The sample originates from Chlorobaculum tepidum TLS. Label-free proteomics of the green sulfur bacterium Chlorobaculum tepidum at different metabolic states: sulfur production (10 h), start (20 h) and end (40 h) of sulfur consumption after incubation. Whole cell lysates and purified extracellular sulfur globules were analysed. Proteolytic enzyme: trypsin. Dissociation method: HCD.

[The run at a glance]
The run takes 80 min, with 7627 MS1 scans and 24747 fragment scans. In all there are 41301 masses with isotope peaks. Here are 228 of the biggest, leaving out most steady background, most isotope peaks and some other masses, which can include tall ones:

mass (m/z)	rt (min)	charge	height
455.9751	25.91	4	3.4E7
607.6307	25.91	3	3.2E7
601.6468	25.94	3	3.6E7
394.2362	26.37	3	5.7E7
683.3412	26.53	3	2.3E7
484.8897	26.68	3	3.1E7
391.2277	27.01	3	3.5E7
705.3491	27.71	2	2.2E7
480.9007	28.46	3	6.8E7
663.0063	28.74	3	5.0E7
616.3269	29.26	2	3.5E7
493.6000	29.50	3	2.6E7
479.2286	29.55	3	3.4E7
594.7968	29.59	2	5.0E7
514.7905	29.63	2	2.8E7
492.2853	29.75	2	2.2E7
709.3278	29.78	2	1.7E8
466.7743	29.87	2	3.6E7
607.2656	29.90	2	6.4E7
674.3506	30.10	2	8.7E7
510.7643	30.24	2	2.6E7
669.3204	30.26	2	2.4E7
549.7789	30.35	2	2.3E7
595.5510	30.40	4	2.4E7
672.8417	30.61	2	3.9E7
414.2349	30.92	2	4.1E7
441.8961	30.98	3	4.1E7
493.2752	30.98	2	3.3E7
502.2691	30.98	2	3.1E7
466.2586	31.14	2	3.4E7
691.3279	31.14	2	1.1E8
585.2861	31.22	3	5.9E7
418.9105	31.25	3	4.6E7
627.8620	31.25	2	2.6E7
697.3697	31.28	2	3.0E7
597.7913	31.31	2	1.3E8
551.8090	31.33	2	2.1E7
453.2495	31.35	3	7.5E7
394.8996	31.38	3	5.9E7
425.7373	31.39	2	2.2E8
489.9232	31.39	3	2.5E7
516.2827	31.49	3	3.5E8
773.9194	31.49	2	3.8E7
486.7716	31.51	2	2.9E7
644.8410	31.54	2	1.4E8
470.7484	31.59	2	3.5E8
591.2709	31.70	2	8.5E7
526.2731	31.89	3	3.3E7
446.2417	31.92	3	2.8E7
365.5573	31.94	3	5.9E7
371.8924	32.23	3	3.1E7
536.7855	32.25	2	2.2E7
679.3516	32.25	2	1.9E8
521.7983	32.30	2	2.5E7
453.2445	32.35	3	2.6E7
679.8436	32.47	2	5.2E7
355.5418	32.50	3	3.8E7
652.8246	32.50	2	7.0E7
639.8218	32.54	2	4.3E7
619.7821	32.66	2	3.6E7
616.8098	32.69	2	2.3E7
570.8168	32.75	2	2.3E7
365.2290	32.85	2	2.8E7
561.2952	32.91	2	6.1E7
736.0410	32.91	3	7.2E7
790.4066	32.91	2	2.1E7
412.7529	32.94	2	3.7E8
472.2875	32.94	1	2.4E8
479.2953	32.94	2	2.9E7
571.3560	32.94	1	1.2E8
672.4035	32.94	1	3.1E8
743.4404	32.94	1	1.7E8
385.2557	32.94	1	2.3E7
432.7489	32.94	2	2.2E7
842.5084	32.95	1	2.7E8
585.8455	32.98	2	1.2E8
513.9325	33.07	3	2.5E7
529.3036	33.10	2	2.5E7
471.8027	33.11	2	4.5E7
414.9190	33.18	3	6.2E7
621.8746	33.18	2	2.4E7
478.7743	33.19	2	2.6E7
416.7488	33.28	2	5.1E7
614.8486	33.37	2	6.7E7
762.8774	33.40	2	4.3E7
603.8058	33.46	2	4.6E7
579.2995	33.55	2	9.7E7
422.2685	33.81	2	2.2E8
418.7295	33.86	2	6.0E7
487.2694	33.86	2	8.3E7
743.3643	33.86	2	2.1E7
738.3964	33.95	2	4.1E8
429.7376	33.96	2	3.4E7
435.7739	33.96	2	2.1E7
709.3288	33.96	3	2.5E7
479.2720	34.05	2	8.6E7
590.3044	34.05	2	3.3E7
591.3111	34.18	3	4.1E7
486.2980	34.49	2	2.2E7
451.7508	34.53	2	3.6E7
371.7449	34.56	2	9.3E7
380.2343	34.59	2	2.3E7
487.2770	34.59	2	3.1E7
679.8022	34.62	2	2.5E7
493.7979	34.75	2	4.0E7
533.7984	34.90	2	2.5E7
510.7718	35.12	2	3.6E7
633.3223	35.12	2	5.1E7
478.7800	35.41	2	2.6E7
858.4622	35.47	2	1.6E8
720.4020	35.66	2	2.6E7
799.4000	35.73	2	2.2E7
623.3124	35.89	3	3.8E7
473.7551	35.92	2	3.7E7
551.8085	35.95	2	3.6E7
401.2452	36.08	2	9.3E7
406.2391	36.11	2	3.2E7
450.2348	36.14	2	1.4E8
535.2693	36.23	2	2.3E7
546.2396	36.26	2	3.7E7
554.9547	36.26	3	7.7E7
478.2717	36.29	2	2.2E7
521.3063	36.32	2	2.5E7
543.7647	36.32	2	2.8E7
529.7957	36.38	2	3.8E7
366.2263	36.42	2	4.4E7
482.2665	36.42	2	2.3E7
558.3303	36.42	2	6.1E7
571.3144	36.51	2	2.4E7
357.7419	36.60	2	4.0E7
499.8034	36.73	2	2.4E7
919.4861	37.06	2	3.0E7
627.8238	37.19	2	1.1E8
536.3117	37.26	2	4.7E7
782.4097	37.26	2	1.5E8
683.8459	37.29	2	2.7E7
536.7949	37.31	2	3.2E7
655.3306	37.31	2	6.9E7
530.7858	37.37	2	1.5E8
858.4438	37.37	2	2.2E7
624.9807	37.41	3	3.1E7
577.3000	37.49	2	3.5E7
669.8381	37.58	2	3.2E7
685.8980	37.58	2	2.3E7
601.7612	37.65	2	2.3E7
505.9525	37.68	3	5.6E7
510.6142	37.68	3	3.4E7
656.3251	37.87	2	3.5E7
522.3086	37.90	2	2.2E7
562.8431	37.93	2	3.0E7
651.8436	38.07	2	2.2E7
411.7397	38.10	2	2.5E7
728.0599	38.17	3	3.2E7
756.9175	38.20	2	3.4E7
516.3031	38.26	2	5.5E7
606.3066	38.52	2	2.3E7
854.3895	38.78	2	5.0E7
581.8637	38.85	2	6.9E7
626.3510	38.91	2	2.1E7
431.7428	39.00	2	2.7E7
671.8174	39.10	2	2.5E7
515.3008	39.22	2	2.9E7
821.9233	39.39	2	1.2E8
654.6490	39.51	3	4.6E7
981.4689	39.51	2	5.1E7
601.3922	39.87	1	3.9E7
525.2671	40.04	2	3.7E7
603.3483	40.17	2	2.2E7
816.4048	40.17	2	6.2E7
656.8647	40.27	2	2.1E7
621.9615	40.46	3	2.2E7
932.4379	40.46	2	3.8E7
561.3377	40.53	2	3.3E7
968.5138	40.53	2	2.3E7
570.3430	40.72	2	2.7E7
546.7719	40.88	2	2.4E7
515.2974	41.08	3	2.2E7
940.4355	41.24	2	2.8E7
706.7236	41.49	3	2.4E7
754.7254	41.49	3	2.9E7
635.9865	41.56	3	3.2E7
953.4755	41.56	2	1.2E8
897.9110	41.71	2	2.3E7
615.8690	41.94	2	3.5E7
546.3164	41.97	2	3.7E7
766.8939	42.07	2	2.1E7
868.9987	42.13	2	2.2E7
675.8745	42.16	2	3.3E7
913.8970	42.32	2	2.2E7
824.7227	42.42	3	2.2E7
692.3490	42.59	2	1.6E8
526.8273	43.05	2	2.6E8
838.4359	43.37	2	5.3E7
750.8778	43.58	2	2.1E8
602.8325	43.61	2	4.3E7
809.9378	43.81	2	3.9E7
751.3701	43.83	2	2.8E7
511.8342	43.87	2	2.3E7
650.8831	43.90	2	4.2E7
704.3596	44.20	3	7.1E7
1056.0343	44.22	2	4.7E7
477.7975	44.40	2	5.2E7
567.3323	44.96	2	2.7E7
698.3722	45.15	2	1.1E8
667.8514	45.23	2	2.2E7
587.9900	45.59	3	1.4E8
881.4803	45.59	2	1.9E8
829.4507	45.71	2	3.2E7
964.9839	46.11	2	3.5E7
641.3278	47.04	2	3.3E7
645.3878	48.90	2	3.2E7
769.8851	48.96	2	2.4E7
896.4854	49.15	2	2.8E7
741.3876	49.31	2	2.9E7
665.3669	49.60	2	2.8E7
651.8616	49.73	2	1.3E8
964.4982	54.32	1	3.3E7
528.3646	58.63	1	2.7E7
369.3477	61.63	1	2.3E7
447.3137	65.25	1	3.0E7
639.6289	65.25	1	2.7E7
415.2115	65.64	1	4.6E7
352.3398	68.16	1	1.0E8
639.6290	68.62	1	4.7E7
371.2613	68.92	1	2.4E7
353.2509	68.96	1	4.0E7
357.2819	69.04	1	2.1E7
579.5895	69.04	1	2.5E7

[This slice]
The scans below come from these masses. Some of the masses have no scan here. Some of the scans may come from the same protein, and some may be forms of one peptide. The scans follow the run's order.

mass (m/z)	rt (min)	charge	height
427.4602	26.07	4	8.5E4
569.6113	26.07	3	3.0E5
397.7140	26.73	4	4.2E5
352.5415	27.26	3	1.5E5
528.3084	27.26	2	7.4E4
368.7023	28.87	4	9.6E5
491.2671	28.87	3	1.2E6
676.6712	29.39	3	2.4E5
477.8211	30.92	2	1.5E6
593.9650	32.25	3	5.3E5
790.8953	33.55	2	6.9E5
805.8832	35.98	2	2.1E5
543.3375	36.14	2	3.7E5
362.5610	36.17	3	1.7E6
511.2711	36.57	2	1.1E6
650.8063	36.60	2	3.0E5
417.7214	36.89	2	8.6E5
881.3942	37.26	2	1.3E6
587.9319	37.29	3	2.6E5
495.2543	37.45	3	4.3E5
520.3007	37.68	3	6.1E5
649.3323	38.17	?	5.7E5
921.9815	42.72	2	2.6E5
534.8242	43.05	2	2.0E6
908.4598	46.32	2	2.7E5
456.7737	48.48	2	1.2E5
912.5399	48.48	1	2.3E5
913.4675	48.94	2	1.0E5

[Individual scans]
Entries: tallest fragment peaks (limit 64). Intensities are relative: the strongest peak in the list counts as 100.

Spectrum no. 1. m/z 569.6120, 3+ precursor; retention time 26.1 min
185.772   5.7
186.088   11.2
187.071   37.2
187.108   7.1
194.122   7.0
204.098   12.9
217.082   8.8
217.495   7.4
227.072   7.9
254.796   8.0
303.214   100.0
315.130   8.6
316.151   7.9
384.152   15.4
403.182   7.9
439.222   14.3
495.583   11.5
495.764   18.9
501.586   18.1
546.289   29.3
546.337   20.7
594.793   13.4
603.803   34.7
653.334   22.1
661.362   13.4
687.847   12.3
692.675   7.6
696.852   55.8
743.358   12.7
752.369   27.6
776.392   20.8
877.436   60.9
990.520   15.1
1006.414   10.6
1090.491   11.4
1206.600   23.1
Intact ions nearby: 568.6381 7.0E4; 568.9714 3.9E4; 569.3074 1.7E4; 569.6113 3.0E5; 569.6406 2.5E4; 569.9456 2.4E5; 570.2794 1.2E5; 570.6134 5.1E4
Potential peptides:
1. DAQSVDTLTDDKDKR | almost certain
Source protein: Polyribonucleotide nucleotidyltransferase (pnp, Q8KBY3)
What each peak is:
b2	187.07
int. SV	187.11
int. DT	217.08
y2	303.21
b3	315.13
int. VDT	316.15
b4-H2O	384.15
int. SVDT	403.18
y7++	439.22
y8++	495.76
y9++	546.29
y4	546.34
y10-H2O++	594.79
y10++	603.80
y11++	653.33
y5	661.36
y12-H2O++	687.85
y12++	696.85
y13-NH3++	752.37
y6	776.39
y7	877.44
y8	990.52
y10	1206.60

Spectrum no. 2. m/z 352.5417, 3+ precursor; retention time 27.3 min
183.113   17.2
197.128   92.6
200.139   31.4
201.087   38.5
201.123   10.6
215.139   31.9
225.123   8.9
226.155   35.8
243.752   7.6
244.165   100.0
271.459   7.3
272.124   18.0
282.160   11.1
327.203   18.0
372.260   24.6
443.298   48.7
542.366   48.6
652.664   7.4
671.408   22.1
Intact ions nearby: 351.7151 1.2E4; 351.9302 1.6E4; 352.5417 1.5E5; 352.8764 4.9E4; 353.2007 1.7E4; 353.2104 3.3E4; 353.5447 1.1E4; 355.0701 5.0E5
Potential peptides:
1. ELAAEVAKPK | almost certain
Source protein: Polyribonucleotide nucleotidyltransferase (pnp, Q8KBY3)
What each peak is:
int. AK	200.14
int. AE	201.09
a2	215.14
b2-H2O	225.12
y2-H2O	226.16
y2	244.17
int. AAE	272.12
y6-H2O++	327.20
y3	372.26
y4	443.30
y5	542.37
y6	671.41

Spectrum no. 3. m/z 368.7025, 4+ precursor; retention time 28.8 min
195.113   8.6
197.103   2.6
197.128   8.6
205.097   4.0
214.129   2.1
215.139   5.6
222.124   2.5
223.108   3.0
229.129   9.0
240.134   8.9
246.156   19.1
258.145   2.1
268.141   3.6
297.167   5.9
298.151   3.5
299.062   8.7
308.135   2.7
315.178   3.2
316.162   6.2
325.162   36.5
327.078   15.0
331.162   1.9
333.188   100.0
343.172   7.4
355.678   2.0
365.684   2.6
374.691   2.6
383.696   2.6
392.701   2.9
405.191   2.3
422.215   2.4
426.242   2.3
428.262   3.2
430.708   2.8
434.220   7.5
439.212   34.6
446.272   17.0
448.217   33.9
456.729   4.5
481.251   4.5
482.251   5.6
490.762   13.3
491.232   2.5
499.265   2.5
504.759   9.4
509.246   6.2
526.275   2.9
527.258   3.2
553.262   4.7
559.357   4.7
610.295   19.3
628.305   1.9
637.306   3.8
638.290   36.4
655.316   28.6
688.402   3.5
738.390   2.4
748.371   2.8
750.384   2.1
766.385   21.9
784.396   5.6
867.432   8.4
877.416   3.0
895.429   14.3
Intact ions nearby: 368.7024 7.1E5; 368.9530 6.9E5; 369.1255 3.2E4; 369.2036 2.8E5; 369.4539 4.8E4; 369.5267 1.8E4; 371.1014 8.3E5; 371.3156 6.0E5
Potential peptides:
1. EGRPSEKEILSAR | almost certain
Source protein: Polyribonucleotide nucleotidyltransferase (pnp, Q8KBY3)
What each peak is:
int. GR	214.13
y2-NH3	229.13
int. EK-H2O	240.13
y2	246.16
int. EK	258.15
a3	315.18
y3-NH3	316.16
b3-H2O	325.16
y3	333.19
b3	343.17
b7-H2O++	383.70
b7++	392.70
b4-H2O	422.22
y4-H2O	428.26
y4	446.27
b8-H2O++	448.22
a5	499.27
b9-H2O++	504.76
b5-H2O	509.25
b5	527.26
y5	559.36
b6-H2O	638.29
y6	688.40
b7-H2O	766.39
b7	784.40
b8-H2O	895.43

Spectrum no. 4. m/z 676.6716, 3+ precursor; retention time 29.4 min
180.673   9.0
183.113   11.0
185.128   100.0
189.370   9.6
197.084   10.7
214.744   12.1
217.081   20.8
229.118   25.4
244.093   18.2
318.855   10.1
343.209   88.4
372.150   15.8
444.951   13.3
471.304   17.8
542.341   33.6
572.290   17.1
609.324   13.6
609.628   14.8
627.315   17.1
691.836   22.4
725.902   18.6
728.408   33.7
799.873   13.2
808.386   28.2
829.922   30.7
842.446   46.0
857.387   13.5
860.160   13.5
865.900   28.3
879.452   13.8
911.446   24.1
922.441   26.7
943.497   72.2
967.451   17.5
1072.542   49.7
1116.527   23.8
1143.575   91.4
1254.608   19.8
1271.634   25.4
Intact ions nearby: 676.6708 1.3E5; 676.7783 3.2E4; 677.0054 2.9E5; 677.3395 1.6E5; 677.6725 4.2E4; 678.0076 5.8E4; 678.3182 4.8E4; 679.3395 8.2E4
Potential peptides:
1. ALLDTDQQAETNGEAKPAR | almost certain
Source protein: Polyribonucleotide nucleotidyltransferase (pnp, Q8KBY3)
What each peak is:
b2	185.13
int. DT	217.08
int. LD	229.12
int. DQ	244.09
y3	343.21
int. DQQ	372.15
y4	471.30
y5	542.34
y11++	572.29
y12-H2O++	627.32
y13-NH3++	691.84
y7	728.41
y15-NH3++	799.87
y15++	808.39
y8	842.45
y16-NH3++	857.39
y16++	865.90
y17++	922.44
y9	943.50
y10	1072.54
y11	1143.58
y12-NH3	1254.61
y12	1271.63

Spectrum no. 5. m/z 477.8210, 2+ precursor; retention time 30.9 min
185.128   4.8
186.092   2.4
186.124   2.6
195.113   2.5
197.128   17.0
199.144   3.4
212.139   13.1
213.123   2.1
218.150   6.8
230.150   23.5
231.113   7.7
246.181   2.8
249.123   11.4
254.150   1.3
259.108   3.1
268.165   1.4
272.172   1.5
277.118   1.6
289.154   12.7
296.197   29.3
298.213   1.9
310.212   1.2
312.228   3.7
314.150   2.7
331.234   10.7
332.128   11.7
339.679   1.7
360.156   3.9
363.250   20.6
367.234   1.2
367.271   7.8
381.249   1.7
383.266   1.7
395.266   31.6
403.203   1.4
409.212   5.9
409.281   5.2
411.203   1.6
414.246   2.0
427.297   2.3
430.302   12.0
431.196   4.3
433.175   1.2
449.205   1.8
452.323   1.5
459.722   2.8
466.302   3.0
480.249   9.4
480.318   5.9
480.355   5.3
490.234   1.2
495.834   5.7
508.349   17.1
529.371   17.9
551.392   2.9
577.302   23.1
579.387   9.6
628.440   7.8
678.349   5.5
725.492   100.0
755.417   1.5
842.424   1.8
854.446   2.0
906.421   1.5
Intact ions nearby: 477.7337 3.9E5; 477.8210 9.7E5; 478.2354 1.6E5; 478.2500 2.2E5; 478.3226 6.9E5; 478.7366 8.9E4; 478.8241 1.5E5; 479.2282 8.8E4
Potential peptides:
1. TKPVVVLAK | almost certain
Source protein: Transketolase, N-terminal subunit (CT0963, Q8KDT1)
What each peak is:
int. LA	185.13
int. PV	197.13
int. VV	199.14
b2-H2O	212.14
b2-NH3	213.12
y2	218.15
b2	230.15
int. PVV	296.20
int. VVV	298.21
int. VVL	312.23
y3	331.23
y7++	363.25
int. VVLA	383.27
int. PVVV	395.27
y8++	427.30
y4	430.30
int. PVVVL	508.35
y5	529.37
int. PVVVLA	579.39
y6	628.44
y7	725.49

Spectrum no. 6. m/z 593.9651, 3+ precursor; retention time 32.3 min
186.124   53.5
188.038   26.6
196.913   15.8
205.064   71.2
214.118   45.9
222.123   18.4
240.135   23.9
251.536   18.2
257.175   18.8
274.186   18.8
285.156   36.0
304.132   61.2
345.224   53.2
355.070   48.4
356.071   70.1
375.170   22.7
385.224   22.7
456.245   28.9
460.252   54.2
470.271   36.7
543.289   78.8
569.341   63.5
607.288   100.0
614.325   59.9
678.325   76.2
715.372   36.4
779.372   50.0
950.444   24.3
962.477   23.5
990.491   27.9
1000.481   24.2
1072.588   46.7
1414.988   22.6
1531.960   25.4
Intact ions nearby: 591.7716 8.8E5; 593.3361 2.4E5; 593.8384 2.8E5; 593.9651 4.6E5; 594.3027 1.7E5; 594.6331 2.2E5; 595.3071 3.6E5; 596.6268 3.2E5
Potential peptides:
1. GKNVAVFGGGNTAM(+15.99)DAVR | almost certain
Source protein: Glutamate synthase, small subunit (gltD-1, Q8KF59)
What each peak is:
b2	186.12
y2	274.19
int. NVA	285.16
y3	345.22
y4	460.25
b5	470.27
y5-CH4SO	543.29
b6	569.34
y5	607.29
y6-CH4SO	614.33
y6	678.33
y7-CH4SO	715.37
y7	779.37
y9	950.44
y11-CH4SO	1000.48

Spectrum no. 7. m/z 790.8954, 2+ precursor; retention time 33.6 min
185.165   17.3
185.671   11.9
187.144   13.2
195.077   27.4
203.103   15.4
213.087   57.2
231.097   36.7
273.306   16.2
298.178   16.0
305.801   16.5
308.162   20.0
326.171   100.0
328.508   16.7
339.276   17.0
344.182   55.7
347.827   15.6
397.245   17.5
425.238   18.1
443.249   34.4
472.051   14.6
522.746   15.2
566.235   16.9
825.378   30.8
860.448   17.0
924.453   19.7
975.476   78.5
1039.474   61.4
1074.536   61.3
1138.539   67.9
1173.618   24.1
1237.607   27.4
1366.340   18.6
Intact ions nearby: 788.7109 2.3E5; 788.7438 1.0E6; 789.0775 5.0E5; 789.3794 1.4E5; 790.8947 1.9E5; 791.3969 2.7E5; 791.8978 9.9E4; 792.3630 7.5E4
Potential peptides:
1. ETIVVDVNTM(+15.99)QTSK | highly likely
Source protein: Glutamate synthase, small subunit (gltD-1, Q8KF59)
What each peak is:
a2	203.10
b2-H2O	213.09
b2	231.10
b3-H2O	326.17
b3	344.18
b4-H2O	425.24
b4	443.25
y7	825.38
y8-CH4SO	860.45
y8	924.45
y9-CH4SO	975.48
y9	1039.47
y10-CH4SO	1074.54
y10	1138.54
y11-CH4SO	1173.62
y11	1237.61

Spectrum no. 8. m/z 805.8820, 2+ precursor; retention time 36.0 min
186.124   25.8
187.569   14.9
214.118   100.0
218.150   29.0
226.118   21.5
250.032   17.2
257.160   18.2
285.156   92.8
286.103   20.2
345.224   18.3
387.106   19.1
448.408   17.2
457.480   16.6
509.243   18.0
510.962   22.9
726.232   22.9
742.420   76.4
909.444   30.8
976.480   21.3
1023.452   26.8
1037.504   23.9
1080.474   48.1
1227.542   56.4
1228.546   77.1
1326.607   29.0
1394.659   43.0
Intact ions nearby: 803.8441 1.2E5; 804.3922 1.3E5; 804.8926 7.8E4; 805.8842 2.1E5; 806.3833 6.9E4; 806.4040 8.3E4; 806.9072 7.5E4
Potential peptides:
1. NVAVFGGGNTAM(+31.99)DAVR | less likely
Source protein: Glutamate synthase, small subunit (gltD-1, Q8KF59), if the peptide is right
What each peak is:
a2	186.12
b2	214.12
a3	257.16
b3	285.16
y3	345.22
y10	1023.45
y11	1080.47
y12	1227.54
y12 M+1	1228.55
y13	1326.61

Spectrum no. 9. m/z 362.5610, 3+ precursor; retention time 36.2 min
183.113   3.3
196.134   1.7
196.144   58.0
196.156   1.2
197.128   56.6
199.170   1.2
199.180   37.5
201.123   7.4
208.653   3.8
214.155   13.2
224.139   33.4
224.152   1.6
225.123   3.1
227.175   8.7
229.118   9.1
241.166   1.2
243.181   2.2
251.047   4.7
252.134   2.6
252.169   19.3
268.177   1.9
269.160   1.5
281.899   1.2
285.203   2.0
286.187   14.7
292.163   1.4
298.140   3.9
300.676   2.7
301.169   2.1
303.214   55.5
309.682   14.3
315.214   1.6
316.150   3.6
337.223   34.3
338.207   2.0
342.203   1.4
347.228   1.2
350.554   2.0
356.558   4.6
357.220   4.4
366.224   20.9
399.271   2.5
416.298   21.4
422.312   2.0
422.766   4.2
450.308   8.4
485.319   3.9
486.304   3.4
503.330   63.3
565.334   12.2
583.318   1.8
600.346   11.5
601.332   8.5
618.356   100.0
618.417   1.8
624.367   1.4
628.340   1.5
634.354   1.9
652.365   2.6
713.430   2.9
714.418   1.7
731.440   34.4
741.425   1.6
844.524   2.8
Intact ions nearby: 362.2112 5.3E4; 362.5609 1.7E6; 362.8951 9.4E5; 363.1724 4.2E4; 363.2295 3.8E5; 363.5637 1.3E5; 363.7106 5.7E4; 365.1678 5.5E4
Potential peptides:
1. QILLDSIKR | almost certain
Source protein: inorganic diphosphatase (ppa, Q8KE67)
What each peak is:
int. SI-H2O	183.11
int. IL-CO	199.18
int. SI	201.12
y3++	208.65
a2	214.16
b2-H2O	224.14
b2-NH3	225.12
int. IL	227.18
int. LD	229.12
y4++	252.17
y2-H2O	285.20
y2-NH3	286.19
int. LDS-H2O	298.14
y5-H2O++	300.68
y5-NH3++	301.17
y2	303.21
y5++	309.68
int. LDS	316.15
b3-H2O	337.22
b3-NH3	338.21
int. LLD	342.20
precursor-H2O+++	356.56
y6-H2O++	357.22
y6++	366.22
y3-NH3	399.27
y3	416.30
y7++	422.77
b4-H2O	450.31
y4-H2O	485.32
y4-NH3	486.30
y4	503.33
b5-H2O	565.33
y5-H2O	600.35
y5-NH3	601.33
y5	618.36
b6-H2O	652.37
y6-H2O	713.43
y6-NH3	714.42
y6	731.44
y7	844.52

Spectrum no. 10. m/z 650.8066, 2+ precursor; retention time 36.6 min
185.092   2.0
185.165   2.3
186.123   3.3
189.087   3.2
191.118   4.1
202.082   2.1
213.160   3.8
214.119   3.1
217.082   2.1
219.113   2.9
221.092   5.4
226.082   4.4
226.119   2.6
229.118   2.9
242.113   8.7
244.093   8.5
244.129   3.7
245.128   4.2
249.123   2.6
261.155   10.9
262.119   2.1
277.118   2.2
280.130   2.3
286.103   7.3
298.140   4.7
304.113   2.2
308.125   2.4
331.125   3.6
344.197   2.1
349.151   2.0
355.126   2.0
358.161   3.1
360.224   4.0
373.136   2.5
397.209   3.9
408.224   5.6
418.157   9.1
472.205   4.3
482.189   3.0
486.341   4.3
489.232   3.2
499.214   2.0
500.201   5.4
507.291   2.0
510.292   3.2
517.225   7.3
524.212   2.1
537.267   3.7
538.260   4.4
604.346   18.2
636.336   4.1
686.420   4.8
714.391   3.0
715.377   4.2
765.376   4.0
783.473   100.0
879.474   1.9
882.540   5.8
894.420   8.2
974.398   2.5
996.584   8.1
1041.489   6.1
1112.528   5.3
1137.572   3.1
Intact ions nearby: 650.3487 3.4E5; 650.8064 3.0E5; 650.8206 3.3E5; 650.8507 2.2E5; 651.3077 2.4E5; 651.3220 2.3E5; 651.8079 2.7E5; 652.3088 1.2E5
Potential peptides:
1. STAFEEVEFNK | almost certain
Source protein: ABC transporter, ATP-binding protein (CT0215, Q8KFV5)
What each peak is:
b2	189.09
b3-H2O	242.11
y2-NH3	244.13
y2	261.16
y3	408.22
y4	537.27
y5	636.34
y6	765.38
y7	894.42
y8	1041.49
y9	1112.53
Likely co-fragmented peptide: SSENVPAEVLVR (2+, m/z 650.35): b3 304.11, b4 418.16, y4 486.34, b5 517.23, y6 686.42, y7 783.47, y8 882.54, y9 996.58

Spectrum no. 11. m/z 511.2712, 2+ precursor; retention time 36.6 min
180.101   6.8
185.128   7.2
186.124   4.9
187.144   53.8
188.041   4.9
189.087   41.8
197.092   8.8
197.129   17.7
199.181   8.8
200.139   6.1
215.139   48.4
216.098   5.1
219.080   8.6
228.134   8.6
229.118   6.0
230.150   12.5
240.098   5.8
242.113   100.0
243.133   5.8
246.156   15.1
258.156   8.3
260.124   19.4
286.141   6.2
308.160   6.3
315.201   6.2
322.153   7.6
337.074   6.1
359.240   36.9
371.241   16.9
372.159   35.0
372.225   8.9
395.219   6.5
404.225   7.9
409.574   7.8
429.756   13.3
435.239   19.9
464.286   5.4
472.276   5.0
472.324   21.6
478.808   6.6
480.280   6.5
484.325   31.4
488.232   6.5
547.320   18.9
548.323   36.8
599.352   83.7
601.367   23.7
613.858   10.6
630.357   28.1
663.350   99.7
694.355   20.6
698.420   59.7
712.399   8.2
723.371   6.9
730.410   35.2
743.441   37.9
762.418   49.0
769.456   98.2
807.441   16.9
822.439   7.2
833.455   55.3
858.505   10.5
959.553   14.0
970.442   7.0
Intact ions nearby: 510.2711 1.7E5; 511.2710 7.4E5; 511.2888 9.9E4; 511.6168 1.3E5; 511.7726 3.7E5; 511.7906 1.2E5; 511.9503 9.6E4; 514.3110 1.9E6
Potential peptides:
1. STAVDLLM(+15.99)R | almost certain
Source protein: ABC transporter, ATP-binding protein (CT0215, Q8KFV5)
What each peak is:
b2	189.09
b3-H2O	242.11
y2-CH4SO	258.16
b3	260.12
int. AVD	286.14
y2	322.15
y3-CH4SO	371.24
y3	435.24
y4-CH4SO	484.33
y4	548.32
y5-CH4SO	599.35
y5	663.35
y6-CH4SO	698.42
y6	762.42
y7-CH4SO	769.46
y7	833.46
Likely co-fragmented peptide: ELM(+15.99)ALTKEEIIAR (3+, m/z 511.62): b2 243.13, y2 246.16, y3 359.24, y4 472.32, y5 601.37, y6 730.41, y7 858.51, y8 959.55

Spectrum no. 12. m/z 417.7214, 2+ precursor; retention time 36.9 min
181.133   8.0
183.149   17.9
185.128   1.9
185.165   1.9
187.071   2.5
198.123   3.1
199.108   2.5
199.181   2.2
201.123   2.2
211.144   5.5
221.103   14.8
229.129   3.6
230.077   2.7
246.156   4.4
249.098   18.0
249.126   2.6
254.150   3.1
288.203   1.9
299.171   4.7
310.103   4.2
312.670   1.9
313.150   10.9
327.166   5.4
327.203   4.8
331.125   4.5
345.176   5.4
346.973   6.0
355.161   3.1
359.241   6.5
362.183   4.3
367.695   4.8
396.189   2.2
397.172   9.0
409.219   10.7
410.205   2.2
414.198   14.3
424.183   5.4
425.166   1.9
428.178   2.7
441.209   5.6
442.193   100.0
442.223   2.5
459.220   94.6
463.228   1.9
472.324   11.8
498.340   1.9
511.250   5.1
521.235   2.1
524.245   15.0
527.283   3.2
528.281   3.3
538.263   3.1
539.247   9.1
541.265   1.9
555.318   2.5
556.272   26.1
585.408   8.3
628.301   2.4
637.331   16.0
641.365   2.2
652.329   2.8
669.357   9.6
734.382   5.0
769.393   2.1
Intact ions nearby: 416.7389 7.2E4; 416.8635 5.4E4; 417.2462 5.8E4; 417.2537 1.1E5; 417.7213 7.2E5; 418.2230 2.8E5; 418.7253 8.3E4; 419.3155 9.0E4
Potential peptides:
1. KTDNPLF | more likely than not
Source protein: PAS domain-containing protein (CT2071, Q8KAT4), if the peptide is right
What each peak is:
int. PL-CO	183.15
int. PL	211.14
int. DN	230.08
b3-H2O	327.17
int. TDN	331.13
b3	345.18
int. TDNP	428.18
b4-H2O	441.21
b4-NH3	442.19
b4	459.22
a5	528.28
b5-H2O	538.26
b5-NH3	539.25
b5	556.27
a6	641.37
b6-NH3	652.33
b6	669.36

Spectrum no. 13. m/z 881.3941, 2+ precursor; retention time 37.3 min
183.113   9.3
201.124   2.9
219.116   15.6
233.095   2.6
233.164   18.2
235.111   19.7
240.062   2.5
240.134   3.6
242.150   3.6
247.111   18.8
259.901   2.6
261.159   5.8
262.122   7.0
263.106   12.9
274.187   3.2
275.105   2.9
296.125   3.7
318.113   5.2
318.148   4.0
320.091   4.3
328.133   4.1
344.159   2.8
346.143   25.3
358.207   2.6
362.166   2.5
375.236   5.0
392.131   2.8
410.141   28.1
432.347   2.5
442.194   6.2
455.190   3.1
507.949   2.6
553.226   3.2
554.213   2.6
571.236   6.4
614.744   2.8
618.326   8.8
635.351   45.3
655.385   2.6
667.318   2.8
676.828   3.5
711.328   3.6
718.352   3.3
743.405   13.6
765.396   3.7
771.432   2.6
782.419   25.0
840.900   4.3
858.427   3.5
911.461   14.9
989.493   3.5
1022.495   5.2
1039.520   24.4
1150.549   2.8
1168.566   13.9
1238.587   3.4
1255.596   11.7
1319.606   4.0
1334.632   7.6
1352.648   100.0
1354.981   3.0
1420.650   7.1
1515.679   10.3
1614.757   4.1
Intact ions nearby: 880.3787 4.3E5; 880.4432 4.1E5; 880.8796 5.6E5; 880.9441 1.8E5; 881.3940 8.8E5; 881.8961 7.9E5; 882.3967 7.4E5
Potential peptides:
1. M(+15.99)VM(+31.99)PSEQEFPYTVR | highly likely
Source protein: Polyribonucleotide nucleotidyltransferase (pnp, Q8KBY3)
What each peak is:
b2-CH4SO	183.11
int. TV	201.12
a2	219.12
int. VM(+31.99)-CO	235.11
b2	247.11
int. VM(+31.99)	263.11
y2	274.19
b3-CH4SO	346.14
y3-NH3	358.21
y3	375.24
b3-H2O	392.13
b3	410.14
int. PSEQ	442.19
int. PSEQE	571.24
y5-NH3	618.33
y5	635.35
y11++	676.83
y6-NH3	765.40
y6	782.42
y7	911.46
y8-NH3	1022.50
y8	1039.52
y9-H2O	1150.55
y9	1168.57
y10	1255.60
y11-H2O	1334.63
y11	1352.65
y12	1515.68
y13	1614.76

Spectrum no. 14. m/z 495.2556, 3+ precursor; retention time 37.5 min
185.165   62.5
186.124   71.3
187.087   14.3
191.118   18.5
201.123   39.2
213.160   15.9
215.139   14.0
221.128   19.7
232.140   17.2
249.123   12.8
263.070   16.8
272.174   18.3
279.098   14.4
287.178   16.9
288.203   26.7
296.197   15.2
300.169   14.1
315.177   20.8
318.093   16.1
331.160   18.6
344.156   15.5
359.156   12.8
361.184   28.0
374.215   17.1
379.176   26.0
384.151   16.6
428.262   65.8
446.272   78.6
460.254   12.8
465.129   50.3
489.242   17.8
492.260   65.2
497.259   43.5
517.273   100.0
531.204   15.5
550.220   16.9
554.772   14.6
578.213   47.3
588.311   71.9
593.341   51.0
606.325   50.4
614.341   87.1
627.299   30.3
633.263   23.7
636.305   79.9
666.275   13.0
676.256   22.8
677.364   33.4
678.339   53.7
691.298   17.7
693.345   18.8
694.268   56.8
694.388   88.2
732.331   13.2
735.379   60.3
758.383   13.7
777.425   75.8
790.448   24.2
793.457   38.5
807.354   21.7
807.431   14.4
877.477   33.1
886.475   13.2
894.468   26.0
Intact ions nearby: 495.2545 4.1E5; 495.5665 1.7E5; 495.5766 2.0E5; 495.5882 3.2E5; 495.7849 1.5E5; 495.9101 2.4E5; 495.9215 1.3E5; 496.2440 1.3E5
Potential peptides:
1. M(+15.99)DSDLIVTFGGGKK | almost certain
Source protein: Osmotically inducible protein C (CT0949, Q8KDU5)
What each peak is:
b2	263.07
int. GGGK	300.17
int. DSD	318.09
y5	446.27
b4	465.13
a5	550.22
b5	578.21
y6	593.34
b6-CH4SO	627.30
y7-NH3	677.36
b6	691.30
y7	694.39
y8	793.46

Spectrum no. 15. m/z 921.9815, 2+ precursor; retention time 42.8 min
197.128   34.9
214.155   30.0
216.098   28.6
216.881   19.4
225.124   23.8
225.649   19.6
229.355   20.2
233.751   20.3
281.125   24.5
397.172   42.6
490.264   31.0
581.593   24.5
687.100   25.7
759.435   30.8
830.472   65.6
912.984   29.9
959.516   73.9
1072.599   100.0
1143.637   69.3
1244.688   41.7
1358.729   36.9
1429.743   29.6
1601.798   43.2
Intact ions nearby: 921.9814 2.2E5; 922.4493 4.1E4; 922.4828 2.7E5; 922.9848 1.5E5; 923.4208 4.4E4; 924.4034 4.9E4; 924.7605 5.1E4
Potential peptides:
1. QLGDANTAIEAGLVSVER | almost certain
Source protein: ABC transporter, ATP-binding protein (CT0215, Q8KFV5)
What each peak is:
a2	214.16
int. NT	216.10
b2-NH3	225.12
b4-NH3	397.17
y4	490.26
y7	759.44
y8	830.47
precursor-H2O++	912.98
y9	959.52
y10	1072.60
y11	1143.64
y12	1244.69
y13	1358.73

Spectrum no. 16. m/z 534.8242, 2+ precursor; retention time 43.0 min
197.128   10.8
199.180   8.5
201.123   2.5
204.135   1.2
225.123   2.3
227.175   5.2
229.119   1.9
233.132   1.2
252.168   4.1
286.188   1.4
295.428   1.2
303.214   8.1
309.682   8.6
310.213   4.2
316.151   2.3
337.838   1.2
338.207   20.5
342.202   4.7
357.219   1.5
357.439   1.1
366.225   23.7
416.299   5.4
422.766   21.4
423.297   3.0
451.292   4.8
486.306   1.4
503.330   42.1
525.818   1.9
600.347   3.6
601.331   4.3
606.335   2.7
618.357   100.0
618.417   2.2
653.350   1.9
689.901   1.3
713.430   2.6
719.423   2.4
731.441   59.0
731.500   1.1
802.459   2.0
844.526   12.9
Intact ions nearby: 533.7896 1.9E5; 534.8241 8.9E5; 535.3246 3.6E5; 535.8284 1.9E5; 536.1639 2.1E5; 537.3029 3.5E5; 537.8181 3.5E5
Relative to scan 9, this peptide measures about 17.03 Da lighter. Shared peaks include scan 9's y4, y4++, y5, y5++, y6, y6++, y7 and y7++.
Potential peptides:
1. (-17.03)-QILLDSIKR | almost certain
Source protein: inorganic diphosphatase (ppa, Q8KE67)
What each peak is:
a2	197.13
int. IL-CO	199.18
int. SI	201.12
b2	225.12
int. IL	227.18
int. LD	229.12
y4++	252.17
y2-NH3	286.19
y2	303.21
y5++	309.68
a3	310.21
int. LDS	316.15
b3	338.21
int. LLD	342.20
y6-H2O++	357.22
y6++	366.23
y3	416.30
y7++	422.77
a4	423.30
b4	451.29
y4-NH3	486.31
y4	503.33
precursor-H2O++	525.82
y5-H2O	600.35
y5-NH3	601.33
y5	618.36
b6	653.35
y6-H2O	713.43
y6	731.44
y7	844.53

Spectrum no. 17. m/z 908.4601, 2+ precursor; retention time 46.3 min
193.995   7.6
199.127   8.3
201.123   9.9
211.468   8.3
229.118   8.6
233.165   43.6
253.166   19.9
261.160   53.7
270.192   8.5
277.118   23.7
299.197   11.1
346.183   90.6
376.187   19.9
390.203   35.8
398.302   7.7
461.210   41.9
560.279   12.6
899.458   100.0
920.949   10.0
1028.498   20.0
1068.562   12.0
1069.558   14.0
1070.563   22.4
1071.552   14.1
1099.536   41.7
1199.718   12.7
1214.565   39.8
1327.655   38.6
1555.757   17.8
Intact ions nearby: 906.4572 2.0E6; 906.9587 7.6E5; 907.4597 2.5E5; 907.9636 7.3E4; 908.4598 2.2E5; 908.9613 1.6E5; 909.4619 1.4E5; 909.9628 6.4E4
Potential peptides:
1. LFEVLDAEPEIVN(+0.98)GNR | almost certain
Source protein: ABC transporter, ATP-binding protein (CT0215, Q8KFV5)
What each peak is:
int. EV-CO	201.12
int. EV	229.12
a2	233.17
b2	261.16
int. FE	277.12
y3	346.18
int. FEV	376.19
b3	390.20
y4	461.21
y5	560.28
y8	899.46
y9	1028.50
y10	1099.54
y11	1214.57
y12	1327.66
y14	1555.76

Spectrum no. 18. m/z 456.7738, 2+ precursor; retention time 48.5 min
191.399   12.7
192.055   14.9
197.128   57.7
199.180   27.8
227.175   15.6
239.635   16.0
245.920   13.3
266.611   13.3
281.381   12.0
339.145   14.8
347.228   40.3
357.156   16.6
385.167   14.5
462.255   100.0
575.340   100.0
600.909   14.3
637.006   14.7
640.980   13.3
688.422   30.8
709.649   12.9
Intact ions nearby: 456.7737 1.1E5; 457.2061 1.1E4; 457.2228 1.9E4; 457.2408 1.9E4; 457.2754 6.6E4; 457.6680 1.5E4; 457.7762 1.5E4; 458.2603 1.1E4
Against scan 16, this peptide measures about 156.10 Da lighter. Moved by the same mass: that scan's y4 to 347.23 (y3 here), y5 to 462.26 (y4 here), y6 to 575.34 (y5 here), y7 to 688.42 (y6 here).
Potential peptides:
1. (-17.03)-QILLDSIK | almost certain
Source protein: inorganic diphosphatase (ppa, Q8KE67)
What each peak is:
a2	197.13
int. IL-CO	199.18
int. IL	227.18
y3	347.23
y4	462.26
y5	575.34
y6	688.42

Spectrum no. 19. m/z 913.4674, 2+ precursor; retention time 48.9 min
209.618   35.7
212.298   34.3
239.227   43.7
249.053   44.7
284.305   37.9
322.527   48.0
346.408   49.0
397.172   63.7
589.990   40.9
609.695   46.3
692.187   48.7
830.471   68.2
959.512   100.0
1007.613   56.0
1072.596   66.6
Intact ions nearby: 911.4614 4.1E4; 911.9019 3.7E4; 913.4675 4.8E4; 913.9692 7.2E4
Compared with scan 15, the neutral mass is about 17.03 Da lighter. The peaks in common include scan 15's y8, y9 and y10.
Potential peptides:
1. (-17.03)-QLGDANTAIEAGLVSVER | about even
Source protein: ABC transporter, ATP-binding protein (CT0215, Q8KFV5), if the peptide is right
What each peak is:
b4	397.17
y8	830.47
y9	959.51
y10	1072.60

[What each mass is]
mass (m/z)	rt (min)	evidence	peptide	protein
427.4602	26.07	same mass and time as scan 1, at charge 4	DAQSVDTLTDDKDKR	pnp
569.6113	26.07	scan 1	DAQSVDTLTDDKDKR	pnp
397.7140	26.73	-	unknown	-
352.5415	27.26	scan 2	ELAAEVAKPK	pnp
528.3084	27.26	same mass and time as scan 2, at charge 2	ELAAEVAKPK	pnp
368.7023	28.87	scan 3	EGRPSEKEILSAR	pnp
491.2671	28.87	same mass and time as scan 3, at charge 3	EGRPSEKEILSAR	pnp
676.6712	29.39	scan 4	ALLDTDQQAETNGEAKPAR	pnp
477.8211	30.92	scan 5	TKPVVVLAK	Transketolase, N-terminal subunit (Q8KDT1)
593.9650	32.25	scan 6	GKNVAVFGGGNTAM(+15.99)DAVR	gltD-1
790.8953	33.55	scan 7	ETIVVDVNTM(+15.99)QTSK	gltD-1
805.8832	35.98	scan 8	NVAVFGGGNTAM(+31.99)DAVR (only a guess)	gltD-1, if the peptide is right
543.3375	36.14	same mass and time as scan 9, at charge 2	QILLDSIKR	ppa
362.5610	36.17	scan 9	QILLDSIKR	ppa
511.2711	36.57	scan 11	STAVDLLM(+15.99)R	ABC transporter, ATP-binding protein (Q8KFV5)
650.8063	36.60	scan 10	STAFEEVEFNK	ABC transporter, ATP-binding protein (Q8KFV5)
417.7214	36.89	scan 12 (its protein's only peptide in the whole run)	KTDNPLF (uncertain)	PAS domain-containing protein (Q8KAT4), if the peptide is right (rests on one peptide)
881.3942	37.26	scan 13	M(+15.99)VM(+31.99)PSEQEFPYTVR	pnp
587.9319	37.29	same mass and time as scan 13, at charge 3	M(+15.99)VM(+31.99)PSEQEFPYTVR	pnp
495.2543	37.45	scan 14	M(+15.99)DSDLIVTFGGGKK	Osmotically inducible protein C (Q8KDU5)
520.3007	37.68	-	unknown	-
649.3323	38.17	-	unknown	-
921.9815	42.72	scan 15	QLGDANTAIEAGLVSVER	ABC transporter, ATP-binding protein (Q8KFV5)
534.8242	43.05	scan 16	(-17.03)-QILLDSIKR	ppa
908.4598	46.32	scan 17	LFEVLDAEPEIVN(+0.98)GNR	ABC transporter, ATP-binding protein (Q8KFV5)
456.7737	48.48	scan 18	(-17.03)-QILLDSIK	ppa
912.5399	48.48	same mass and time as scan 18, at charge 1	(-17.03)-QILLDSIK	ppa
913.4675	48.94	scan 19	(-17.03)-QLGDANTAIEAGLVSVER (uncertain)	ABC transporter, ATP-binding protein (Q8KFV5), if the peptide is right

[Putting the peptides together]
- Scans 1, 2, 3, 4 and 13: 5 peptides of Polyribonucleotide nucleotidyltransferase (pnp, Q8KBY3). These scans cover residues 81-93, 221-230, 378-392, 430-443 and 714-732 of its 733 residues.
- Scans 6 and 7: 2 peptides of Glutamate synthase, small subunit (gltD-1, Q8KF59). These scans cover residues 282-299 and 415-428 of its 472 residues. Scan 8 may belong here too.
- Scans 9, 16 and 18: 2 peptides of inorganic diphosphatase (ppa, Q8KE67). These scans cover residues 123-131 of its 137 residues.
- Scans 10, 11, 15 and 17: 4 peptides of ABC transporter, ATP-binding protein (CT0215, Q8KFV5). These scans cover residues 245-255, 326-359 and 412-420 of its 620 residues. Scan 19 may belong here too.